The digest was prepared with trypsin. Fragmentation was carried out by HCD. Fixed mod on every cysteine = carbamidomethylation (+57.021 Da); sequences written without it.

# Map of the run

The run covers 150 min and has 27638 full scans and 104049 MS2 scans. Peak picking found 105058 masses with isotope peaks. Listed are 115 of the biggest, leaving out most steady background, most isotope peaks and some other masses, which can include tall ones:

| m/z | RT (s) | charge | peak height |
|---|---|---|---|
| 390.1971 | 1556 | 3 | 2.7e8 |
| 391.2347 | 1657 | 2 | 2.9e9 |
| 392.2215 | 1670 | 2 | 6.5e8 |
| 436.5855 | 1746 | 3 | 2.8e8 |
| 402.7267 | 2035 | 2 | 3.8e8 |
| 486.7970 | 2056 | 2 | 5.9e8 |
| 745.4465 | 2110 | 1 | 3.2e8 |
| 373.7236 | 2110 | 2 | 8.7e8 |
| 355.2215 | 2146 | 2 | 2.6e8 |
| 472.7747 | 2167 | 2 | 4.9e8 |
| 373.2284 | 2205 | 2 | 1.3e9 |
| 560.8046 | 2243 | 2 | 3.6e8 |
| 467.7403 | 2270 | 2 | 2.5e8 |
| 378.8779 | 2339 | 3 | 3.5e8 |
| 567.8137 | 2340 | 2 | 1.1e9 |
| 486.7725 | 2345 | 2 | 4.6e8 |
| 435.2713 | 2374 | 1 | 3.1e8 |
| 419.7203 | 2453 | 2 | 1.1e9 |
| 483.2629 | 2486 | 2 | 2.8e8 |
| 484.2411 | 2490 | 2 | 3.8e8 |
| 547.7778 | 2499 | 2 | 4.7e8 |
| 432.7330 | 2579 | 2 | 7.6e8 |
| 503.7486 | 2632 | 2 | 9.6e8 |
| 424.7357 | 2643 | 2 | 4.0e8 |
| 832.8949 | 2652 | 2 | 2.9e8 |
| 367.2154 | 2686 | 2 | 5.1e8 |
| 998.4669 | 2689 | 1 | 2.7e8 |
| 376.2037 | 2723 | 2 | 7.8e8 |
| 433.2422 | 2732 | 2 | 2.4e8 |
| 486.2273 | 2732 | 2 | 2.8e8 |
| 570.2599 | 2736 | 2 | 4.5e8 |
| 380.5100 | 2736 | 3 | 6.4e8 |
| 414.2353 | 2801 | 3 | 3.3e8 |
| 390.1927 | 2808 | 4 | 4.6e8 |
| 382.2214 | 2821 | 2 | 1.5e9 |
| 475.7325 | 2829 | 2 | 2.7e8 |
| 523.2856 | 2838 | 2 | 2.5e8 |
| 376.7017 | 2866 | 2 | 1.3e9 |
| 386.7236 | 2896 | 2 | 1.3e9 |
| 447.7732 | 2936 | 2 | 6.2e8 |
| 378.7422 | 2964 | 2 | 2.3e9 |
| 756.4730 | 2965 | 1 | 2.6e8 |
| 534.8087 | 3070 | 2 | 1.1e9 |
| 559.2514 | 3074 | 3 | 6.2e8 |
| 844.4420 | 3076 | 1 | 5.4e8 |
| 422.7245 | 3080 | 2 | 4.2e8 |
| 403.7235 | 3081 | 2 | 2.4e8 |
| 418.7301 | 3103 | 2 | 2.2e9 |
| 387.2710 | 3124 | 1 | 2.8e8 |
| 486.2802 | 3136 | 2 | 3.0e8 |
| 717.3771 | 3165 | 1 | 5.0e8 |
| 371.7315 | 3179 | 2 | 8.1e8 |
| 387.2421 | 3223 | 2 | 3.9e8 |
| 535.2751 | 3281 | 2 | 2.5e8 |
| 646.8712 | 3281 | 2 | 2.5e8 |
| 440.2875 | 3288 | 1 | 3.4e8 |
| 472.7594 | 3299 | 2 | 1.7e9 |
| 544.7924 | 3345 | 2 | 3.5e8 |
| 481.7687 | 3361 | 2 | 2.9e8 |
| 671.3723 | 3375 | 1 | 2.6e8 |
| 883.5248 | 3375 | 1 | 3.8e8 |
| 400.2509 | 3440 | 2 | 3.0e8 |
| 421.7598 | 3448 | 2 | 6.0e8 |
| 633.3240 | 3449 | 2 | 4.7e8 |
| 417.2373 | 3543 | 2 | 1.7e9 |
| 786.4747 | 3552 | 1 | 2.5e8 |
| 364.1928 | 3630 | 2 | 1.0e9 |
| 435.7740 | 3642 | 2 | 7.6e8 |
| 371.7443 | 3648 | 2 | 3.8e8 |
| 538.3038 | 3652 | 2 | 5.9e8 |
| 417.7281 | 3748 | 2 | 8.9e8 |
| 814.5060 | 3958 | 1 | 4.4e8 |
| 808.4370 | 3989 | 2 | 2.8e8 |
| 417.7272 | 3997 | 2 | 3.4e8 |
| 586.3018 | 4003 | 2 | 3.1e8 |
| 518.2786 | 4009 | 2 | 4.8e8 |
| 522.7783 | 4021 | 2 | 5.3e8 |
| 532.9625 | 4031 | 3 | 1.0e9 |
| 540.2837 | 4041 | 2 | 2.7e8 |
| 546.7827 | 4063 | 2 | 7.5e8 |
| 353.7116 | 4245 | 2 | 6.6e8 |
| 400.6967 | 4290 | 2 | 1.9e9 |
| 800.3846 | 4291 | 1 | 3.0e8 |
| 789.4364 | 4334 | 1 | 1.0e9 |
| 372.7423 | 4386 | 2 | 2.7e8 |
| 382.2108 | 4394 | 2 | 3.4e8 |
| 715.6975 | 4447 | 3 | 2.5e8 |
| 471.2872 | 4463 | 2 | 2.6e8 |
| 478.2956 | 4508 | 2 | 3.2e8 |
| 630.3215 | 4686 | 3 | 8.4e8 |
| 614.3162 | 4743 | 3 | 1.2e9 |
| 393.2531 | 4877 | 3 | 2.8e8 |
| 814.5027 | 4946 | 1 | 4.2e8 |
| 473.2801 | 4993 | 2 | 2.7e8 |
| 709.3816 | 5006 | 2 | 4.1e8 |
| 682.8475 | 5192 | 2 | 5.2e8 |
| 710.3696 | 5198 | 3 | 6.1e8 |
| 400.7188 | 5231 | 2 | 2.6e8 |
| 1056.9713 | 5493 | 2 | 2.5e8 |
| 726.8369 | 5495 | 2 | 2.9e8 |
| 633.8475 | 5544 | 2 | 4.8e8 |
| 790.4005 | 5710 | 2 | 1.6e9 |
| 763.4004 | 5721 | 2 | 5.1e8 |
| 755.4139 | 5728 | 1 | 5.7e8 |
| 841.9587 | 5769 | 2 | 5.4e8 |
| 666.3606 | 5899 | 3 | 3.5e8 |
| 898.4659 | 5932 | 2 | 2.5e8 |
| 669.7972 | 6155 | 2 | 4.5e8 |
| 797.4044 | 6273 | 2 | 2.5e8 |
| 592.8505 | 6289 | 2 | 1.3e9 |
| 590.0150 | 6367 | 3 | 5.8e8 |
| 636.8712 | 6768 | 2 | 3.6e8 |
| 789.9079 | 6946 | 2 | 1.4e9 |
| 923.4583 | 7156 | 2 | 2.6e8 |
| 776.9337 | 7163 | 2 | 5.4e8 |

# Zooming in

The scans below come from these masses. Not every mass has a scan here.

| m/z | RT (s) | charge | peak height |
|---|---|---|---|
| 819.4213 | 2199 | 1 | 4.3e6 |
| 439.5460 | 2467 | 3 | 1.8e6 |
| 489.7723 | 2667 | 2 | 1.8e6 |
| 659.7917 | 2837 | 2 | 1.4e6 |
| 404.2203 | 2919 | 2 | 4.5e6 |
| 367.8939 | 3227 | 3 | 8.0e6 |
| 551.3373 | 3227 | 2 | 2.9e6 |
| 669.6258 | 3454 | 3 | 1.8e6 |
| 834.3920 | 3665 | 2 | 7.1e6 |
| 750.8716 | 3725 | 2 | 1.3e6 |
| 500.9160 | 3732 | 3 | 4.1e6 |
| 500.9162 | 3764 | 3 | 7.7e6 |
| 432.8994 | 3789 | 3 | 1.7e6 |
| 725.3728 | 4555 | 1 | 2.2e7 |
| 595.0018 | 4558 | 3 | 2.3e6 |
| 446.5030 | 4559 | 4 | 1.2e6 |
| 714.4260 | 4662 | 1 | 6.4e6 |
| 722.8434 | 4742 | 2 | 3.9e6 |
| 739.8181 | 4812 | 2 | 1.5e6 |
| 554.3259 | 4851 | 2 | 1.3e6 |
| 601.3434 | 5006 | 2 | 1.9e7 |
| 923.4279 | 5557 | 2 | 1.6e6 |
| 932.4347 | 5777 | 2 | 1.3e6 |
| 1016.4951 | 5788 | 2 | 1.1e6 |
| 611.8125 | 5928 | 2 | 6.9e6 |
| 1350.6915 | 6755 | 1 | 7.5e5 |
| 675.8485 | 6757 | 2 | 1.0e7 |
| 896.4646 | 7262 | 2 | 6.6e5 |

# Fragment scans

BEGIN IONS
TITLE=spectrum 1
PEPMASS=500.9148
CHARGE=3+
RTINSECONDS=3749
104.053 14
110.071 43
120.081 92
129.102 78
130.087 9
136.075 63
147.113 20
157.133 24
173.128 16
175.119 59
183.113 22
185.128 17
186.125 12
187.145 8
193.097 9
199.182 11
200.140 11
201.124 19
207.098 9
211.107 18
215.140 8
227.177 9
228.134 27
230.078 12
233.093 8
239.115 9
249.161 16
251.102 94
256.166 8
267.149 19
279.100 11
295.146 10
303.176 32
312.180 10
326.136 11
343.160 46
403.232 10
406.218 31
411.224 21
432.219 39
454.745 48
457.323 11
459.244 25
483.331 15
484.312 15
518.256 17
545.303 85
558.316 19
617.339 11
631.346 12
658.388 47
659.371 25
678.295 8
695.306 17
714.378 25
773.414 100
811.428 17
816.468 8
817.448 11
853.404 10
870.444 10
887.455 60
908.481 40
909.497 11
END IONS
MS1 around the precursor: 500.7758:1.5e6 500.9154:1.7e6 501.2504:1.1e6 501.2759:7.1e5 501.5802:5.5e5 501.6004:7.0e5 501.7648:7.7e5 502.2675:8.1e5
Matched peaks: 251.102: a2, 136.075: Y immonium, 175.119: y1, 454.745: y8++, 908.481: y8, 406.218: y7++, 714.378: y6, 811.428: y7, 518.256: y4, 279.100: b2, 403.232: y3
Rank 1: DYEGKPPPVDLDR
Posterior probability: 0.99

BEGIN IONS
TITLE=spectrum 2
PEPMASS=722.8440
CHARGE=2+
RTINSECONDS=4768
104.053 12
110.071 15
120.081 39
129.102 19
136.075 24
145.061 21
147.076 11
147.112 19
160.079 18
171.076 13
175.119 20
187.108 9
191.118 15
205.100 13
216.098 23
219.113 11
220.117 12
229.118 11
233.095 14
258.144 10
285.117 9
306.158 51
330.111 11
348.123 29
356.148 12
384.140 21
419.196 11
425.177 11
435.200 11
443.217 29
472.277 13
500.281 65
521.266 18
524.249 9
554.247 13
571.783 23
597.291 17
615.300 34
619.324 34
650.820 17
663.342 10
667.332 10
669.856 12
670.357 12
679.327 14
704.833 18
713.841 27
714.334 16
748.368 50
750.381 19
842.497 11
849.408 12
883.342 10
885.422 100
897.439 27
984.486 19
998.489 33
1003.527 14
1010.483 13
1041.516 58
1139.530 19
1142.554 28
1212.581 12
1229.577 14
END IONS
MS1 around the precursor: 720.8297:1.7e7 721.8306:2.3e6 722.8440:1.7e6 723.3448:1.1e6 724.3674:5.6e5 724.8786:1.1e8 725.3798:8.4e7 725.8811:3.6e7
Matched peaks: 885.422: y7, 1041.516: y9, 306.158: y2, 748.368: y6, 615.300: y11++, 619.324: y5, 443.217: y7++, 1142.554: y10, 713.841: precursor-H2O++, 216.098: b3, 571.783: y10++, 145.061: b2, 175.119: y1, 1139.530: b12, 984.486: y8, 521.266: y9++, 650.820: y12++, 714.334: precursor-NH3++, 110.071: H immonium, 679.327: y13++, 1229.577: y11, 1010.483: b11, 104.053: M immonium, 1212.581: y11-NH3, 435.200: y3, 258.144: internal TGV, 285.117: b4-H2O
Rank 1: SGASTGVHEALEMR
Posterior probability: 0.99

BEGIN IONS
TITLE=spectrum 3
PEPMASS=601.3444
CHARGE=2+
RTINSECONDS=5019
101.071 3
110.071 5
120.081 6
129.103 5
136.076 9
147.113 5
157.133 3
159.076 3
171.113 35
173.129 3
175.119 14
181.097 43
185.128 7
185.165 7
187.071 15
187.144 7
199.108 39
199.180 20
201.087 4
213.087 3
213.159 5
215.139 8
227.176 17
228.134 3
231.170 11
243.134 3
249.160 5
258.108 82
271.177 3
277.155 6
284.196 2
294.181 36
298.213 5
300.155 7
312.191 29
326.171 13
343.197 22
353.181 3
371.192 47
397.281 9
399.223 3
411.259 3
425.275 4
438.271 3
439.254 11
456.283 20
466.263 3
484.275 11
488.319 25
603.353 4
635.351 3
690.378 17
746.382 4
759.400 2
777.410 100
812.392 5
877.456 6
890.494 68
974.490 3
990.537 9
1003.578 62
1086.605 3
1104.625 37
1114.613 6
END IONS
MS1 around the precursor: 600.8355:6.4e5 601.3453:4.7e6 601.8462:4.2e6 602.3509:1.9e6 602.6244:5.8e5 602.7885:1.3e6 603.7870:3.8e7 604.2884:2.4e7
Matched peaks: 777.410: y7, 890.494: y8, 1003.578: y9, 181.097: b2-H2O, 199.108: b2, 1104.625: y10, 294.181: b3-H2O, 171.113: a2, 312.191: b3, 488.319: y4, 199.180: internal LI-CO, 690.378: y6, 227.176: internal LI, 175.119: y1, 397.281: a4, 215.139: internal TL, 187.144: internal TL-CO, 425.275: b4, 271.177: y2-NH3, 284.196: a3, 759.400: y7-H2O
Rank 1: PTLISSDSIIR
Posterior probability: 0.99

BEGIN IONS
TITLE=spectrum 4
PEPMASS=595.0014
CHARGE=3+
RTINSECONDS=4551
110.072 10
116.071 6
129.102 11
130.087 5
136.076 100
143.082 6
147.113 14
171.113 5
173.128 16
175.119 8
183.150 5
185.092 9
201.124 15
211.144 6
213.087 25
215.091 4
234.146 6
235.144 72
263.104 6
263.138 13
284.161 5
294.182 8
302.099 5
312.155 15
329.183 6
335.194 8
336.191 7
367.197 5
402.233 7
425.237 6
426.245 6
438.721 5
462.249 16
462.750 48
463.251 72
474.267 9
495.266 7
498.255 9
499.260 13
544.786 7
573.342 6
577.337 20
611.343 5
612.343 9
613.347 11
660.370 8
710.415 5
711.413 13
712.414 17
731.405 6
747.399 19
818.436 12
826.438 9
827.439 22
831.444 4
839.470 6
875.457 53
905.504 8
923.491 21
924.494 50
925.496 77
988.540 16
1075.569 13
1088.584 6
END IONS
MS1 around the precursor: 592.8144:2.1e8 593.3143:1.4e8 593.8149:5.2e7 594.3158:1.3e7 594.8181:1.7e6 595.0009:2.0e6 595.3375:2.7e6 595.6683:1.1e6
Matched peaks: 136.076: Y immonium, 463.251: y4-NH3, 577.337: y5, 147.113: y1, 129.102: y1-H2O, 110.072: H immonium, 839.470: y7, 329.183: b6-H2O++, 130.087: y1-NH3, 367.197: y3, 284.161: b3-H2O, 831.444: b8
Rank 1: STLVHHGVIYVPLGYK
Posterior probability: 0.65

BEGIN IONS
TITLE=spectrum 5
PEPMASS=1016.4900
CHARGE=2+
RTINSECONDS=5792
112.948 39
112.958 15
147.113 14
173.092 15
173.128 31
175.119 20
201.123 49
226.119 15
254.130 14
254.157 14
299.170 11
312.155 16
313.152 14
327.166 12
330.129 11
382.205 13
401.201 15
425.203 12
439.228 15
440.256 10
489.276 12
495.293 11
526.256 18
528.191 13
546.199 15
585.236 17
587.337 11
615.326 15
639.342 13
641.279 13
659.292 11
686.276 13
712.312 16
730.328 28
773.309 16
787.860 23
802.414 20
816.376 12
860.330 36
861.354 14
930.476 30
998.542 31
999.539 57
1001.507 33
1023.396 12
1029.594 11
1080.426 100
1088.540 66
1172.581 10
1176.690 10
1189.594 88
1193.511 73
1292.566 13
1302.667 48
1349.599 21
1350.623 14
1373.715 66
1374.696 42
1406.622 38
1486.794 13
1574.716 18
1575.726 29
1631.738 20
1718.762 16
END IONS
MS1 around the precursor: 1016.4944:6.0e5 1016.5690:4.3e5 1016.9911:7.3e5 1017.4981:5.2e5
Matched peaks: 1080.426: y9, 1193.511: y10, 201.123: b2, 1406.622: y13, 860.330: y7, 173.128: a2, 1575.726: y15 isotope, 730.328: y14-H2O++, 787.860: y15++, 1349.599: y12, 1631.738: y16, 1574.716: y15, 585.236: y4, 773.309: y6, 1718.762: y17, 226.119: internal GPA, 147.113: y1, 313.152: internal SGPA, 686.276: y5, 1292.566: y11, 382.205: internal PAGGV, 425.203: y3, 1023.396: y8, 816.376: y16++, 495.293: internal PAGGVI, 440.256: b5-H2O
Rank 1: SILSGPAGGVIGYSSTCYDK
Posterior probability: 0.99

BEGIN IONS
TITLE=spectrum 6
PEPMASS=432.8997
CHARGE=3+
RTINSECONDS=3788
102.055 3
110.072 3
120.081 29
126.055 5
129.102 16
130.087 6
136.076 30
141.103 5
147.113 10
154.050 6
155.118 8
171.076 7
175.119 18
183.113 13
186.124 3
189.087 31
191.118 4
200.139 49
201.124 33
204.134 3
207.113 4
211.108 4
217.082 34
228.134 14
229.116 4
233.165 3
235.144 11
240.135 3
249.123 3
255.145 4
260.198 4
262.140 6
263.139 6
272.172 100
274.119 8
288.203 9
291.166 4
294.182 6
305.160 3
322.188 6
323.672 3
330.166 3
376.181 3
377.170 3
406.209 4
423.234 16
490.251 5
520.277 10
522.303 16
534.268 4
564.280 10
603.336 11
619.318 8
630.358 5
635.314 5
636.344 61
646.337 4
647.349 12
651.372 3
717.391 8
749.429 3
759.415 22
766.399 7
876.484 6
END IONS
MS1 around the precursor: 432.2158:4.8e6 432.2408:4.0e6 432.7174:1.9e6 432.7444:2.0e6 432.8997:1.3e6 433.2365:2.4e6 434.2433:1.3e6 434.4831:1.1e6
Matched peaks: 136.076: Y immonium, 129.102: y1-H2O, 520.277: y4-H2O, 147.113: y1, 876.484: y7, 130.087: y1-NH3, 211.108: b3++, 260.198: y2, 102.055: E immonium, 651.372: y5
Rank 1: YEKPQLDYLK
Posterior probability: 0.90
Probable co-eluting peptide: NLNVTFR, charge 2, m/z 432.24; its peaks: 175.119: y1, 228.134: b2, 322.188: y2, 423.234: y3, 522.303: y4, 636.344: y5, 749.429: y6

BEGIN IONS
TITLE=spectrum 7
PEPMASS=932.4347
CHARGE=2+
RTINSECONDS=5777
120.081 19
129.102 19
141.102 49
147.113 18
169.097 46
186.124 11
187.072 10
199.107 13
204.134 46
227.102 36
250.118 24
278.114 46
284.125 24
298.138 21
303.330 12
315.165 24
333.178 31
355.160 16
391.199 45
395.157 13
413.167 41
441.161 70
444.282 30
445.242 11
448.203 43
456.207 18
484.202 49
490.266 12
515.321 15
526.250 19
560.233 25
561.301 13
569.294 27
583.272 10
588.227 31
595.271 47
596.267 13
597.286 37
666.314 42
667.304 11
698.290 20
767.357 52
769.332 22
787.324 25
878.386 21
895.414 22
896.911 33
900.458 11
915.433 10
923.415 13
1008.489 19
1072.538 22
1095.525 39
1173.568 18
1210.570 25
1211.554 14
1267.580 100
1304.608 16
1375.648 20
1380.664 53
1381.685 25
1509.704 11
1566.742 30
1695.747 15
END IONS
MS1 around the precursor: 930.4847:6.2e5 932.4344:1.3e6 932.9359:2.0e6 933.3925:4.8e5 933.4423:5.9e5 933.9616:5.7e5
Matched peaks: 1267.580: y12, 1380.664: y13, 767.357: y7, 141.102: a2, 484.202: b5, 595.271: y5, 204.134: y2, 169.097: b2, 448.203: y4, 666.314: y6, 413.167: internal PEGE, 1095.525: y10, 597.286: b6, 227.102: internal PE, 896.911: y17++, 333.178: y3, 1566.742: y15, 569.294: a6, 1210.570: y11, 284.125: internal PEG, 315.165: y3-H2O, 769.332: b8, 895.414: y8, 298.138: b3, 878.386: y8-NH3, 1008.489: y9, 120.081: F immonium, 129.102: y1-H2O, 526.250: internal PEGEL, 147.113: y1, 456.207: a5, 355.160: b4, 1695.747: y16, 923.415: precursor-H2O++, 199.107: internal PE-CO, 186.124: y2-H2O, 1509.704: y14, 187.072: internal EG, 583.272: internal PEGELG
Rank 1: APEGELGDSLQTAFDEGK
Posterior probability: 0.99

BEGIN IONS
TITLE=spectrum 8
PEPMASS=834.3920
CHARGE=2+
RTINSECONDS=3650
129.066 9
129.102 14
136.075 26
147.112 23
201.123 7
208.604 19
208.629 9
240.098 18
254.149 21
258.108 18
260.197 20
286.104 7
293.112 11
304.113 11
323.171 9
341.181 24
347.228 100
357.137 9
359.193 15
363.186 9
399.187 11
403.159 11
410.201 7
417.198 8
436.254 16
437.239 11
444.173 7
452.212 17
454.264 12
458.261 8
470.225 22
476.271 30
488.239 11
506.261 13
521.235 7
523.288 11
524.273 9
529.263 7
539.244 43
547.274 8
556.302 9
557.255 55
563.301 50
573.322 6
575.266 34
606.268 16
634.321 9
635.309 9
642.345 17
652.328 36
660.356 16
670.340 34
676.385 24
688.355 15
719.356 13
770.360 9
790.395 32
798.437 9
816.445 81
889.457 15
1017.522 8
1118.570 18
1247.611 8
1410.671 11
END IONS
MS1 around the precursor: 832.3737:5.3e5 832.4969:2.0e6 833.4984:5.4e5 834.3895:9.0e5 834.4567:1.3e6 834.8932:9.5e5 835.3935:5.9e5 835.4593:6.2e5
Matched peaks: 790.395: y7, 136.075: Y immonium, 147.112: y1, 240.098: b2-H2O, 1118.570: y10, 258.108: b2, 606.268: y5, 889.457: y8, 129.102: y1-H2O, 719.356: y6, 1410.671: y12, 403.159: b3-H2O, 363.186: y3, 1017.522: y9, 1247.611: y11
Rank 1: EQYETQVALNESEK
Posterior probability: 0.99

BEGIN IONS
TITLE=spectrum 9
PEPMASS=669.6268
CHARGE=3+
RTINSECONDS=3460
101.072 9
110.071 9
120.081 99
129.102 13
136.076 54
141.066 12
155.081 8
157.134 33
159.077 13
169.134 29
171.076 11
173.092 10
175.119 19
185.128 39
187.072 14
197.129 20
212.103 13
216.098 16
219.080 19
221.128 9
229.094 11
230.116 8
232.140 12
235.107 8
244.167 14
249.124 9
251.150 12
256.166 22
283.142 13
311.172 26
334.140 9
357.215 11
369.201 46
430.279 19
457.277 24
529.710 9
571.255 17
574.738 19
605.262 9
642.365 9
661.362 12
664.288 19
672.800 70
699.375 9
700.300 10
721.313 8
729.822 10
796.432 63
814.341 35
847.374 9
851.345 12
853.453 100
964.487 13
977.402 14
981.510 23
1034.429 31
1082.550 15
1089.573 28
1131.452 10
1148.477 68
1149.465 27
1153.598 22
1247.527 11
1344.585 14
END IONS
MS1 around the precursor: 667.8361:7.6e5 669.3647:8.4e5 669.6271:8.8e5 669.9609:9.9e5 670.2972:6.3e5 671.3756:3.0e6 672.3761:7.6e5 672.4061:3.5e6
Matched peaks: 120.081: F immonium, 672.800: y12++, 1148.477: y10, 136.076: Y immonium, 369.201: y3, 814.341: y7, 1034.429: y9, 169.134: internal PV-CO, 311.172: internal NPV, 197.129: internal PV, 574.738: y10++, 175.119: y1, 664.288: y12-NH3++, 571.255: y5, 216.098: internal TN, 1344.585: y12, 187.072: b2, 977.402: y8, 159.077: a2, 212.103: internal NP, 232.140: y2, 1247.527: y11, 229.094: internal NN, 1131.452: y10-NH3, 700.300: y6, 729.822: y13++, 110.071: H immonium, 249.124: internal FT, 221.128: internal FT-CO, 334.140: b3, 721.313: y13-NH3++
Rank 1: ADFTNNPVNGYNESDHGR
Posterior probability: 0.99

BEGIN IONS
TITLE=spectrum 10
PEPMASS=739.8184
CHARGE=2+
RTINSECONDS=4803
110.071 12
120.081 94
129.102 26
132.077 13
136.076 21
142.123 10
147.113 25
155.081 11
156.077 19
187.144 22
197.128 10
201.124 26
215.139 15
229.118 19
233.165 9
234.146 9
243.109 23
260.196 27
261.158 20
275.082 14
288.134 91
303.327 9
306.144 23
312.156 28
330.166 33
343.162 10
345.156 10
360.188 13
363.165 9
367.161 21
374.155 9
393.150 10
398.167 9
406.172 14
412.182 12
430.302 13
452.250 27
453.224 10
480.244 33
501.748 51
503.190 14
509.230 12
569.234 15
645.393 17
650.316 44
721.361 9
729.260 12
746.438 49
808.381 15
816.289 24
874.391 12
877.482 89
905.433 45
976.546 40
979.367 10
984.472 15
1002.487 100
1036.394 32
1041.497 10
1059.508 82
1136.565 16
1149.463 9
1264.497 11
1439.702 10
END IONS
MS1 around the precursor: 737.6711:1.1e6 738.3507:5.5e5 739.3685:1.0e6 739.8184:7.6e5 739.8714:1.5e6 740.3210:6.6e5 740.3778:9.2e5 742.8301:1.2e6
Matched peaks: 330.166: b3, 1036.394: y8, 312.156: b3-H2O, 816.289: y6, 243.109: y2, 187.144: a2, 136.076: Y immonium, 156.077: y1, 215.139: b2, 569.234: y4, 406.172: y3, 729.260: y5, 110.071: H immonium, 1264.497: y10, 979.367: y7, 197.128: b2-H2O, 1149.463: y9
Rank 1: ITDLGYSCYYSH
Posterior probability: 0.99

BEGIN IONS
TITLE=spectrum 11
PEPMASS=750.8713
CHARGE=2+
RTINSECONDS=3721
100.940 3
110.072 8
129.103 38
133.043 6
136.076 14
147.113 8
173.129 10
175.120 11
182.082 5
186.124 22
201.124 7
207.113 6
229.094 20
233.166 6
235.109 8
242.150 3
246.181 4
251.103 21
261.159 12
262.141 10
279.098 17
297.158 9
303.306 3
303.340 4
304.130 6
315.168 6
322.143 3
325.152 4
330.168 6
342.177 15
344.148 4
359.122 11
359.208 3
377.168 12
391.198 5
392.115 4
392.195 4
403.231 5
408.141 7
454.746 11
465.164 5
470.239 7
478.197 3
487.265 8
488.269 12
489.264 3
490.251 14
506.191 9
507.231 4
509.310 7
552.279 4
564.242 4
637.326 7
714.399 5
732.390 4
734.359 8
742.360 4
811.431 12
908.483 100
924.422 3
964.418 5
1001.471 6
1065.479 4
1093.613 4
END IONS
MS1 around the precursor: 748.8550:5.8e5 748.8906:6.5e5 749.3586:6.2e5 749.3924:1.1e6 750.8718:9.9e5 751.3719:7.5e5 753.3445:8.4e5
Same neutral mass as scan 1, in a different charge state and at about the same time. The peaks in common include scan 1's b2, y1, y3, y7, y8 and y8++.
Matched peaks: 908.483: y8, 251.103: a2, 279.098: b2, 136.076: Y immonium, 811.431: y7, 454.746: y8++, 175.120: y1, 297.158: internal EGK-H2O, 408.141: b3, 315.168: internal EGK, 403.231: y3, 465.164: b4, 1093.613: y10, 344.148: internal DLD, 742.360: precursor-NH3++
Rank 1: DYEGKPPPVDLDR
Posterior probability: 0.99

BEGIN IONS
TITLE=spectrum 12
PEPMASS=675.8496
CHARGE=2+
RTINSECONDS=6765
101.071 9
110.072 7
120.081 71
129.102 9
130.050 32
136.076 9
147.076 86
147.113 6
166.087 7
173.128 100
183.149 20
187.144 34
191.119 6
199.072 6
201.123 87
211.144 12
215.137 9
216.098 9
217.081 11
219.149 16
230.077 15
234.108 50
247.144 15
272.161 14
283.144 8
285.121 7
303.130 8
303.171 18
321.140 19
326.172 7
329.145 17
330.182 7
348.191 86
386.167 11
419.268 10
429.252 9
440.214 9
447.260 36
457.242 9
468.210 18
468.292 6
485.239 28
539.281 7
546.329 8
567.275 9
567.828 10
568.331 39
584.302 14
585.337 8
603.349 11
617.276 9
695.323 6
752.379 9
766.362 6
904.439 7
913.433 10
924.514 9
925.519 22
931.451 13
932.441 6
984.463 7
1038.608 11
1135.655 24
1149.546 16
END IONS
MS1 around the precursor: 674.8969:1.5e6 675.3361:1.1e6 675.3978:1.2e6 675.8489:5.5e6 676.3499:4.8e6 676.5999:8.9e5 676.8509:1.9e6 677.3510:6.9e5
Matched peaks: 173.128: a2, 201.123: b2, 147.076: y1, 348.191: b3, 120.081: F immonium, 234.108: y2, 447.260: b4, 130.050: y1-NH3, 321.140: y3, 329.145: internal VDN, 219.149: internal FV-CO, 247.144: internal FV, 230.077: internal DN, 217.081: y2-NH3, 386.167: internal GVDN, 603.349: b6, 419.268: a4, 101.071: Q immonium, 216.098: y2-H2O, 429.252: b4-H2O, 303.130: y3-H2O, 546.329: b5, 585.337: b6-H2O, 330.182: b3-H2O, 904.439: y9
Rank 1: SLFVVGVDNVSSQ
Posterior probability: 0.95
Other candidates: SIFVVGVDNVSSQ - 0.05

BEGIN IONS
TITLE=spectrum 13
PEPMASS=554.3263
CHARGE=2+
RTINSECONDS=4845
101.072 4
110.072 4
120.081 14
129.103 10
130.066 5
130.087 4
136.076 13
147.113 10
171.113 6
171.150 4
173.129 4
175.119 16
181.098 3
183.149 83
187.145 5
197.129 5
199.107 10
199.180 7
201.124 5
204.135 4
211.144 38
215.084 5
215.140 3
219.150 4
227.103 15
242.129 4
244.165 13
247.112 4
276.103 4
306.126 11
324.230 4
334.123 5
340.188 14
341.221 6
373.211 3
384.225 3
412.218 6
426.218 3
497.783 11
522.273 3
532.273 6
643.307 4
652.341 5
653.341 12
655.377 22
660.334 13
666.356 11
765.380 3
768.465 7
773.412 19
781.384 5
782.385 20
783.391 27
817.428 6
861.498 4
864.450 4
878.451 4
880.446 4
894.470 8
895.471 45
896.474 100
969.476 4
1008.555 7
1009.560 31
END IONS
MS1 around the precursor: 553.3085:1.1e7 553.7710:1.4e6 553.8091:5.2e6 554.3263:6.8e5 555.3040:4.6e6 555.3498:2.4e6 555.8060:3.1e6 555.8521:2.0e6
Matched peaks: 183.149: a2, 211.144: b2, 655.377: y6, 340.188: b3, 244.165: y2, 497.783: y9++, 129.103: y1-H2O, 147.113: y1, 768.465: y7, 412.218: internal IPSN, 130.087: y1-NH3
Rank 1: LPEIPSNIPK
Posterior probability: 0.99

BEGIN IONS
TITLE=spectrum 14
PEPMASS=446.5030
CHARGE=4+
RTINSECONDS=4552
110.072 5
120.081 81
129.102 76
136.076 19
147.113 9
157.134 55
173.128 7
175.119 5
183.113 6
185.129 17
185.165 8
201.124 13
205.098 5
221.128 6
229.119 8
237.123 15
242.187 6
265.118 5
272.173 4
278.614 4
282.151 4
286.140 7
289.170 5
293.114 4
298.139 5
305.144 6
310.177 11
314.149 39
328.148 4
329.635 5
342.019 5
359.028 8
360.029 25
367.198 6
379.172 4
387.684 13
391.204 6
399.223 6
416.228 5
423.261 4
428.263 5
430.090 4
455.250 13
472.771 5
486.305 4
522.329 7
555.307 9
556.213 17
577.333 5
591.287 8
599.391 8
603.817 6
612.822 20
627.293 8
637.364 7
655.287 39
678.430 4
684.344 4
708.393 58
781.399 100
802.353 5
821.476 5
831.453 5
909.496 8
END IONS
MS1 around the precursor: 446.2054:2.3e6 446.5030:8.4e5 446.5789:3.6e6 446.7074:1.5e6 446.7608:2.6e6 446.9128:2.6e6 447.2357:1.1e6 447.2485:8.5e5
Matched peaks: 129.102: y1-H2O, 136.076: Y immonium, 310.177: y2, 147.113: y1, 367.198: y3, 472.771: b9++, 831.453: b8, 577.333: y5, 416.228: b8++, 110.072: H immonium, 289.170: y5++
Rank 1: STLVHHGVIYVPLGYK
Posterior probability: 0.70
Other candidates: SLTVHHGVIYVPLGYK - 0.05

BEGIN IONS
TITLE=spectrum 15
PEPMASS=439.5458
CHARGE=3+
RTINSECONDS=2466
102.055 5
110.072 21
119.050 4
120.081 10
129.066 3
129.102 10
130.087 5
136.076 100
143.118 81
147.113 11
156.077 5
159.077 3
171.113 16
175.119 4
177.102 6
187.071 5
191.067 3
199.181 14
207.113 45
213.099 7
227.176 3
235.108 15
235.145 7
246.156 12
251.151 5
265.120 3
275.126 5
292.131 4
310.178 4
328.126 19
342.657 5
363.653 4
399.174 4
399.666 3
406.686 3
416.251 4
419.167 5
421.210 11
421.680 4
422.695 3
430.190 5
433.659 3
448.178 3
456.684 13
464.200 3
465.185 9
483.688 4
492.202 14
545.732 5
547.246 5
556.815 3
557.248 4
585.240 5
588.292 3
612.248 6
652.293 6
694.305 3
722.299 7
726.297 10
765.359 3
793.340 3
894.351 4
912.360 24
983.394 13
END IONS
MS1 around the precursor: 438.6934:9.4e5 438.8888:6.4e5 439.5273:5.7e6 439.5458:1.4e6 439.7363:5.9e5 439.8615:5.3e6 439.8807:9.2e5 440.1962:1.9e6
Matched peaks: 136.076: Y immonium, 110.072: H immonium, 199.181: a2, 246.156: y2, 547.246: y5, 102.055: E immonium, 342.657: y6++, 545.732: y10++, 175.119: y1, 265.120: y5-H2O++, 464.200: y9++, 227.176: b2, 406.686: y8++
Rank 1: IIYDGAHGEDAR
Posterior probability: 0.85

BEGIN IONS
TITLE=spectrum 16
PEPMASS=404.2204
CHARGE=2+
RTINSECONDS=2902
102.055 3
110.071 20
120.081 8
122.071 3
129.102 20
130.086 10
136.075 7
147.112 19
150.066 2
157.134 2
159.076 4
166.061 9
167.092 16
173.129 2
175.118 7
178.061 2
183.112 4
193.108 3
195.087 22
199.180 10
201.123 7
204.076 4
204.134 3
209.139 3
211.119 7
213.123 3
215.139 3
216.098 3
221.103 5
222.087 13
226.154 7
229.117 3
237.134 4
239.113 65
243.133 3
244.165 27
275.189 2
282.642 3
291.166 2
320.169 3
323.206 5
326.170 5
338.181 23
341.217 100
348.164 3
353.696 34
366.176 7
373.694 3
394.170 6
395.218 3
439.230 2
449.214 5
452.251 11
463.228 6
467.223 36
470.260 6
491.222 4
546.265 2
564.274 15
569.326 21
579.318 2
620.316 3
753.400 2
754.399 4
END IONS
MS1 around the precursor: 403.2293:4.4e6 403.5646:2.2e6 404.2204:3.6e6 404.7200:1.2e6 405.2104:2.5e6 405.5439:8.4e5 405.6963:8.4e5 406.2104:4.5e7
Matched peaks: 341.217: y3, 239.113: b2, 467.223: b4, 353.696: y6++, 244.165: y2, 338.181: b3, 569.326: y5, 110.071: H immonium, 129.102: y1-H2O, 147.112: y1, 564.274: b5, 452.251: y4-H2O, 130.086: y1-NH3, 211.119: a2, 226.154: y2-H2O, 201.123: internal VE-CO, 366.176: internal HVE, 463.228: internal HVEP, 470.260: y4, 323.206: y3-H2O, 449.214: b4-H2O, 221.103: b2-H2O, 326.170: internal VEP, 237.134: internal HV, 348.164: internal HVE-H2O, 320.169: b3-H2O, 395.218: precursor-H2O++, 229.117: internal VE, 209.139: internal HV-CO, 102.055: E immonium, 282.642: b5++, 439.230: a4, 546.265: b5-H2O
Rank 1: THVEPPK
Posterior probability: 0.99

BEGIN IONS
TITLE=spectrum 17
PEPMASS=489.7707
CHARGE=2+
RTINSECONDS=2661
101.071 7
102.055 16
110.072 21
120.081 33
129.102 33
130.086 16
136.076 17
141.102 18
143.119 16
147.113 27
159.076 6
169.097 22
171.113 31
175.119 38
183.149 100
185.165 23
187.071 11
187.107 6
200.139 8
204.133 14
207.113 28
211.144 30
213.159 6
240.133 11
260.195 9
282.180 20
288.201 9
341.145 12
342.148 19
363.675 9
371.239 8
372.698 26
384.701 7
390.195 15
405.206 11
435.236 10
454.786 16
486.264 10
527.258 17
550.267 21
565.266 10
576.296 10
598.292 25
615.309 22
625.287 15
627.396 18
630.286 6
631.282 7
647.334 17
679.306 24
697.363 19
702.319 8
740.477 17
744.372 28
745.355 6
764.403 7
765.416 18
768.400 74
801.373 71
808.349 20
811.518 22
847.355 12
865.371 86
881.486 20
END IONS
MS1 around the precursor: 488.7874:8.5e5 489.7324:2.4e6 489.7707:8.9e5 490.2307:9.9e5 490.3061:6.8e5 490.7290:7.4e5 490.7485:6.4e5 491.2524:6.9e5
Matched peaks: 183.149: a2, 768.400: y8, 129.102: y1-H2O, 211.144: b2, 147.113: y1, 598.292: y6, 110.072: H immonium, 282.180: b3, 881.486: y9, 697.363: y7, 527.258: y5, 130.086: y1-NH3, 102.055: E immonium, 390.195: y4, 204.133: y2, 384.701: y8++, 187.107: y2-NH3
Rank 1: PIAVAHGEGK
Posterior probability: 0.99

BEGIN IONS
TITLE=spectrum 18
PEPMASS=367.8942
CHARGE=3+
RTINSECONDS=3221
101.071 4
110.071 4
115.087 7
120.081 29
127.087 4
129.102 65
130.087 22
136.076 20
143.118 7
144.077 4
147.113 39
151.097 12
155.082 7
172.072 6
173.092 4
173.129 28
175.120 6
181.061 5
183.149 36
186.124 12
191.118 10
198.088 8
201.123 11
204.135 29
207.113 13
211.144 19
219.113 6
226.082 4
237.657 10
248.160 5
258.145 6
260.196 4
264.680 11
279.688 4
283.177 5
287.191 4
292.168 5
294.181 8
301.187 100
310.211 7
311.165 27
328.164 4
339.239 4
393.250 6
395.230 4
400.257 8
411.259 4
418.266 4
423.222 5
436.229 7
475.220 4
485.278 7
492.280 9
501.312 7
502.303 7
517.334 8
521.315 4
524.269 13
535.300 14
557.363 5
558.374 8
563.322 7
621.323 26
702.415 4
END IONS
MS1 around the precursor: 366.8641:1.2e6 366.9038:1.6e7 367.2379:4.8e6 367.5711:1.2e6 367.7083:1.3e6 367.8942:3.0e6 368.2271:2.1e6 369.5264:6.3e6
Matched peaks: 301.187: y3, 129.102: y1-H2O, 147.113: y1, 204.135: y2, 130.087: y1-NH3, 136.076: Y immonium, 186.124: y2-H2O, 151.097: y3++, 400.257: y4, 310.211: internal PIV, 502.303: b4, 485.278: b4-NH3, 292.168: b2, 283.177: y3-H2O, 339.239: internal KPI, 411.259: internal PIVT, 702.415: b6
Rank 1: YKPIVTVPGK
Posterior probability: 0.99

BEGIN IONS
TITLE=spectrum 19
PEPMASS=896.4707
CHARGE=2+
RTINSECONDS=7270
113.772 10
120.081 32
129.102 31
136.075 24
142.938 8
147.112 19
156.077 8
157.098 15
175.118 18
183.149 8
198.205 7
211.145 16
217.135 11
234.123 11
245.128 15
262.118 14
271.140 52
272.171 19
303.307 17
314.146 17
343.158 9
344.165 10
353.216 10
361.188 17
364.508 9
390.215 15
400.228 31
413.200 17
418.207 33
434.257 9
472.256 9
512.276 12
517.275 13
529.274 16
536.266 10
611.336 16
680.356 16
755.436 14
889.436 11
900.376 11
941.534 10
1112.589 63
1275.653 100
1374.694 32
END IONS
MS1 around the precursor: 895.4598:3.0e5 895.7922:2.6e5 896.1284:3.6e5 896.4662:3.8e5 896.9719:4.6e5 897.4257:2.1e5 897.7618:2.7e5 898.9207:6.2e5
Matched peaks: 1275.653: y11, 1112.589: y10, 271.140: b3, 418.207: b4, 120.081: F immonium, 1374.694: y12, 400.228: y4, 129.102: a2, 136.075: Y immonium, 272.171: y2, 175.118: y1, 361.188: internal VNF, 529.274: y5, 390.215: a4, 157.098: b2, 755.436: y7, 262.118: internal NF, 517.275: b5, 234.123: internal NF-CO, 941.534: y8
Rank 1: GVNFVYGNWLIEGAPR
Posterior probability: 0.90

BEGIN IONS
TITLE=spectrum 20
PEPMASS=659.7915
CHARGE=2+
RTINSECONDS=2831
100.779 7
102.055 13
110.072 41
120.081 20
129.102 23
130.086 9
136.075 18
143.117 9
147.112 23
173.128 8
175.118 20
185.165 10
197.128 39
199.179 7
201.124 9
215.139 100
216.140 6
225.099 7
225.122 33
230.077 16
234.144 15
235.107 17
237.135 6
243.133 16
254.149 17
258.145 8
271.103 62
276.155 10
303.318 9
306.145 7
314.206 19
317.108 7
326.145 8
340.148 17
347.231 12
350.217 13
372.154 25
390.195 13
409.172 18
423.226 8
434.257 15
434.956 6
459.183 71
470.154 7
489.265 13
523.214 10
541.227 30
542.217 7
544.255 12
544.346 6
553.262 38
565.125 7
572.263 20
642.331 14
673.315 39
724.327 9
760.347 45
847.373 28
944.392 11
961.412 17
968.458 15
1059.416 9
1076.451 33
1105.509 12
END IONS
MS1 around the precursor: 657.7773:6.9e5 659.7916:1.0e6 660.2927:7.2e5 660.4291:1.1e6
Matched peaks: 215.139: a2, 459.183: y4, 271.103: y2, 760.347: y7, 110.072: H immonium, 673.315: y6, 225.122: b2-H2O, 1076.451: y10, 541.227: b5-H2O, 847.373: y8, 372.154: y3, 572.263: y5, 340.148: b3-H2O, 961.412: y9, 243.133: b2, 230.077: internal DN, 102.055: a1, 944.392: y9-NH3, 201.124: internal IS, 1059.416: y10-NH3, 326.145: internal STH, 173.128: internal IS-CO, 542.217: b5-NH3, 317.108: internal DNS
Rank 1: ELDNSSTISTHD
Posterior probability: 0.99

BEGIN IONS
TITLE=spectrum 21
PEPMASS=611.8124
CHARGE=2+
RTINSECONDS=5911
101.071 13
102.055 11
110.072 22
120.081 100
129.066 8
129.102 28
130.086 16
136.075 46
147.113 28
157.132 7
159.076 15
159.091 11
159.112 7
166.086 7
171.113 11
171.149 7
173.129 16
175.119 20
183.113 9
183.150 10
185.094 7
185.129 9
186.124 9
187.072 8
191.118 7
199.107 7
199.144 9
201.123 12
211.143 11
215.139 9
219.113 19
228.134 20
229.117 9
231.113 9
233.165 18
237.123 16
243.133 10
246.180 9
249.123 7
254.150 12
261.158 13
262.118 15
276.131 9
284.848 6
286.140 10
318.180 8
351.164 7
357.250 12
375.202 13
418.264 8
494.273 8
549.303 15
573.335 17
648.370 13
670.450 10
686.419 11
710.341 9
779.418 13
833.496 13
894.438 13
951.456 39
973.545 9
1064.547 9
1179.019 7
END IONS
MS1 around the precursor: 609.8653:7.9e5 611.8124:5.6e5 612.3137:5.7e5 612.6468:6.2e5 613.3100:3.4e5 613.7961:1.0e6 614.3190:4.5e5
Matched peaks: 951.456: y9, 147.113: y1, 129.102: y1-H2O, 130.086: y1-NH3, 159.076: b2, 549.303: y5, 894.438: y8, 779.418: y7, 648.370: y6, 254.150: b3-H2O, 286.140: internal LGD, 1064.547: y10, 246.180: y2, 418.264: y4
Rank 1: ASLGDMVMATVK
Posterior probability: 0.99

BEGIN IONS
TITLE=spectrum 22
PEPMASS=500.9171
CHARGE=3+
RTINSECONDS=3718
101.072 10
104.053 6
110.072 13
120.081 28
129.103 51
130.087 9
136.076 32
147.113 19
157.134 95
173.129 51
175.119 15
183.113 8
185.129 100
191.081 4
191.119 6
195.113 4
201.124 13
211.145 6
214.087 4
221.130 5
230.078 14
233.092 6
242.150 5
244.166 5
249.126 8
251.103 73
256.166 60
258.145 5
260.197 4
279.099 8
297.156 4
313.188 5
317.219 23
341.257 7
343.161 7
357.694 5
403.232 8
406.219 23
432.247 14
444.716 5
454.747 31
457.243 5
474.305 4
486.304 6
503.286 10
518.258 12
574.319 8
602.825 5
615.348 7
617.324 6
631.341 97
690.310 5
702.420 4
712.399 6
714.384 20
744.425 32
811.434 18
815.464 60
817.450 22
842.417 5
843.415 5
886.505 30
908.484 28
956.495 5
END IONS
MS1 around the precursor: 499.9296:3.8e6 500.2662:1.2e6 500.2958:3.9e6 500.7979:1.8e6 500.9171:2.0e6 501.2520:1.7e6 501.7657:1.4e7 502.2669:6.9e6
The same neutral mass as scan 11, at another charge and at about the same time. Shared peaks include scan 11's b2, y1, y3, y7, y8 and y8++.
Matched peaks: 251.103: a2, 136.076: Y immonium, 454.747: y8++, 908.484: y8, 406.219: y7++, 714.384: y6, 811.434: y7, 175.119: y1, 518.258: y4, 403.232: y3, 279.099: b2, 617.324: y5, 602.825: y11-H2O++, 357.694: y6++, 690.310: b6
Rank 1: DYEGKPPPVDLDR
Posterior probability: 0.99

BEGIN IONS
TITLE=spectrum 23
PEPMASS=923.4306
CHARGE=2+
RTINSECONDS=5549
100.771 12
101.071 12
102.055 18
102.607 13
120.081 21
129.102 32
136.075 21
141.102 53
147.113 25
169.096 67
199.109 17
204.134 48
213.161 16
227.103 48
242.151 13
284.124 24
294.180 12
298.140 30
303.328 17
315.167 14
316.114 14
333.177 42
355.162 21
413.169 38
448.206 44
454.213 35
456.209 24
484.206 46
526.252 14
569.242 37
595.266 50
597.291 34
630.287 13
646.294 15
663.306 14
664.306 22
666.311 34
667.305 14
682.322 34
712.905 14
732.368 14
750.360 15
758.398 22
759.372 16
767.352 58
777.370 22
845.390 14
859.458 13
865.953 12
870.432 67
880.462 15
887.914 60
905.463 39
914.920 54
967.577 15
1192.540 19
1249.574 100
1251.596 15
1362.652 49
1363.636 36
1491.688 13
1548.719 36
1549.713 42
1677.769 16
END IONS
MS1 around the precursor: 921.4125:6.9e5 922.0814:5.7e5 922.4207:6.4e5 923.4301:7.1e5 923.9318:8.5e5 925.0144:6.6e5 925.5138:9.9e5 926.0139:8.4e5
Relative to scan 7, this peptide measures about 18.01 Da lighter. Shared peaks include scan 7's b6, y1, y2, y3, y4, y5, y6 and y7. Shifted by that mass: scan 7's y11 to 1192.540, y12 to 1249.574, y13 to 1362.652, y14 to 1491.688, y15 to 1548.719.
Matched peaks: 1249.574: y12, 169.096: b2, 887.914: y17++, 767.352: y7, 914.920: precursor-NH3++, 141.102: a2, 595.266: y5, 1362.652: y13, 204.134: y2, 227.103: internal PE, 484.206: b5, 448.206: y4, 1549.713: y15 isotope, 333.177: y3, 413.169: internal PEGE, 1548.719: y15, 666.311: y6, 597.291: b6, 129.102: y1-H2O, 298.140: b3, 147.113: y1, 284.124: internal PEG, 456.209: a5, 120.081: F immonium, 355.162: b4, 1192.540: y11, 102.055: E immonium, 199.109: internal PE-CO, 1677.769: y16, 1251.596: b13, 315.167: y3-H2O, 316.114: internal EGE, 526.252: internal PEGEL, 242.151: internal LQ, 1491.688: y14, 101.071: Q immonium
Rank 1: APEGELGD(-18.01)SLQTAFDEGK
Posterior probability: 0.55
Other candidates: APEGELGDS(-18.01)LQTAFDEGK - 0.35

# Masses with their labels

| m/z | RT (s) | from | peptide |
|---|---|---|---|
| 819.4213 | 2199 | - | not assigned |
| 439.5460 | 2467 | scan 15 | IIYDGAHGEDAR |
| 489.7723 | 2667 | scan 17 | PIAVAHGEGK |
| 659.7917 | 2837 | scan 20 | ELDNSSTISTHD |
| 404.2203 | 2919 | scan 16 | THVEPPK |
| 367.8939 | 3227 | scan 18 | YKPIVTVPGK |
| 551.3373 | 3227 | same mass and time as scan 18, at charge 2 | YKPIVTVPGK |
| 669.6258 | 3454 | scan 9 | ADFTNNPVNGYNESDHGR |
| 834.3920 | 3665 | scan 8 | EQYETQVALNESEK |
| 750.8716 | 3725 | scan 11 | DYEGKPPPVDLDR |
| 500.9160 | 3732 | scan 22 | DYEGKPPPVDLDR |
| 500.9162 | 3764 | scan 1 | DYEGKPPPVDLDR |
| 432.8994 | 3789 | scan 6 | YEKPQLDYLK |
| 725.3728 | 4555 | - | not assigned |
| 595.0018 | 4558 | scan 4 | STLVHHGVIYVPLGYK (uncertain) |
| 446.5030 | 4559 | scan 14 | STLVHHGVIYVPLGYK (uncertain) |
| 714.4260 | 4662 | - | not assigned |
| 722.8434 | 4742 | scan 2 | SGASTGVHEALEMR |
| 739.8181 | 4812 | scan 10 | ITDLGYSCYYSH |
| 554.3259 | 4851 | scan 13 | LPEIPSNIPK |
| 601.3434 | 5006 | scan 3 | PTLISSDSIIR |
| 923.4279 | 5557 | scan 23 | APEGELGD(-18.01)SLQTAFDEGK (site uncertain) |
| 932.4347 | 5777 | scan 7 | APEGELGDSLQTAFDEGK |
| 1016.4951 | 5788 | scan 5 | SILSGPAGGVIGYSSTCYDK |
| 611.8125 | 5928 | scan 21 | ASLGDMVMATVK |
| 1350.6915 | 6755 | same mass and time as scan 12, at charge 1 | SLFVVGVDNVSSQ |
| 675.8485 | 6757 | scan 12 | SLFVVGVDNVSSQ |
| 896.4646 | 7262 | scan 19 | GVNFVYGNWLIEGAPR |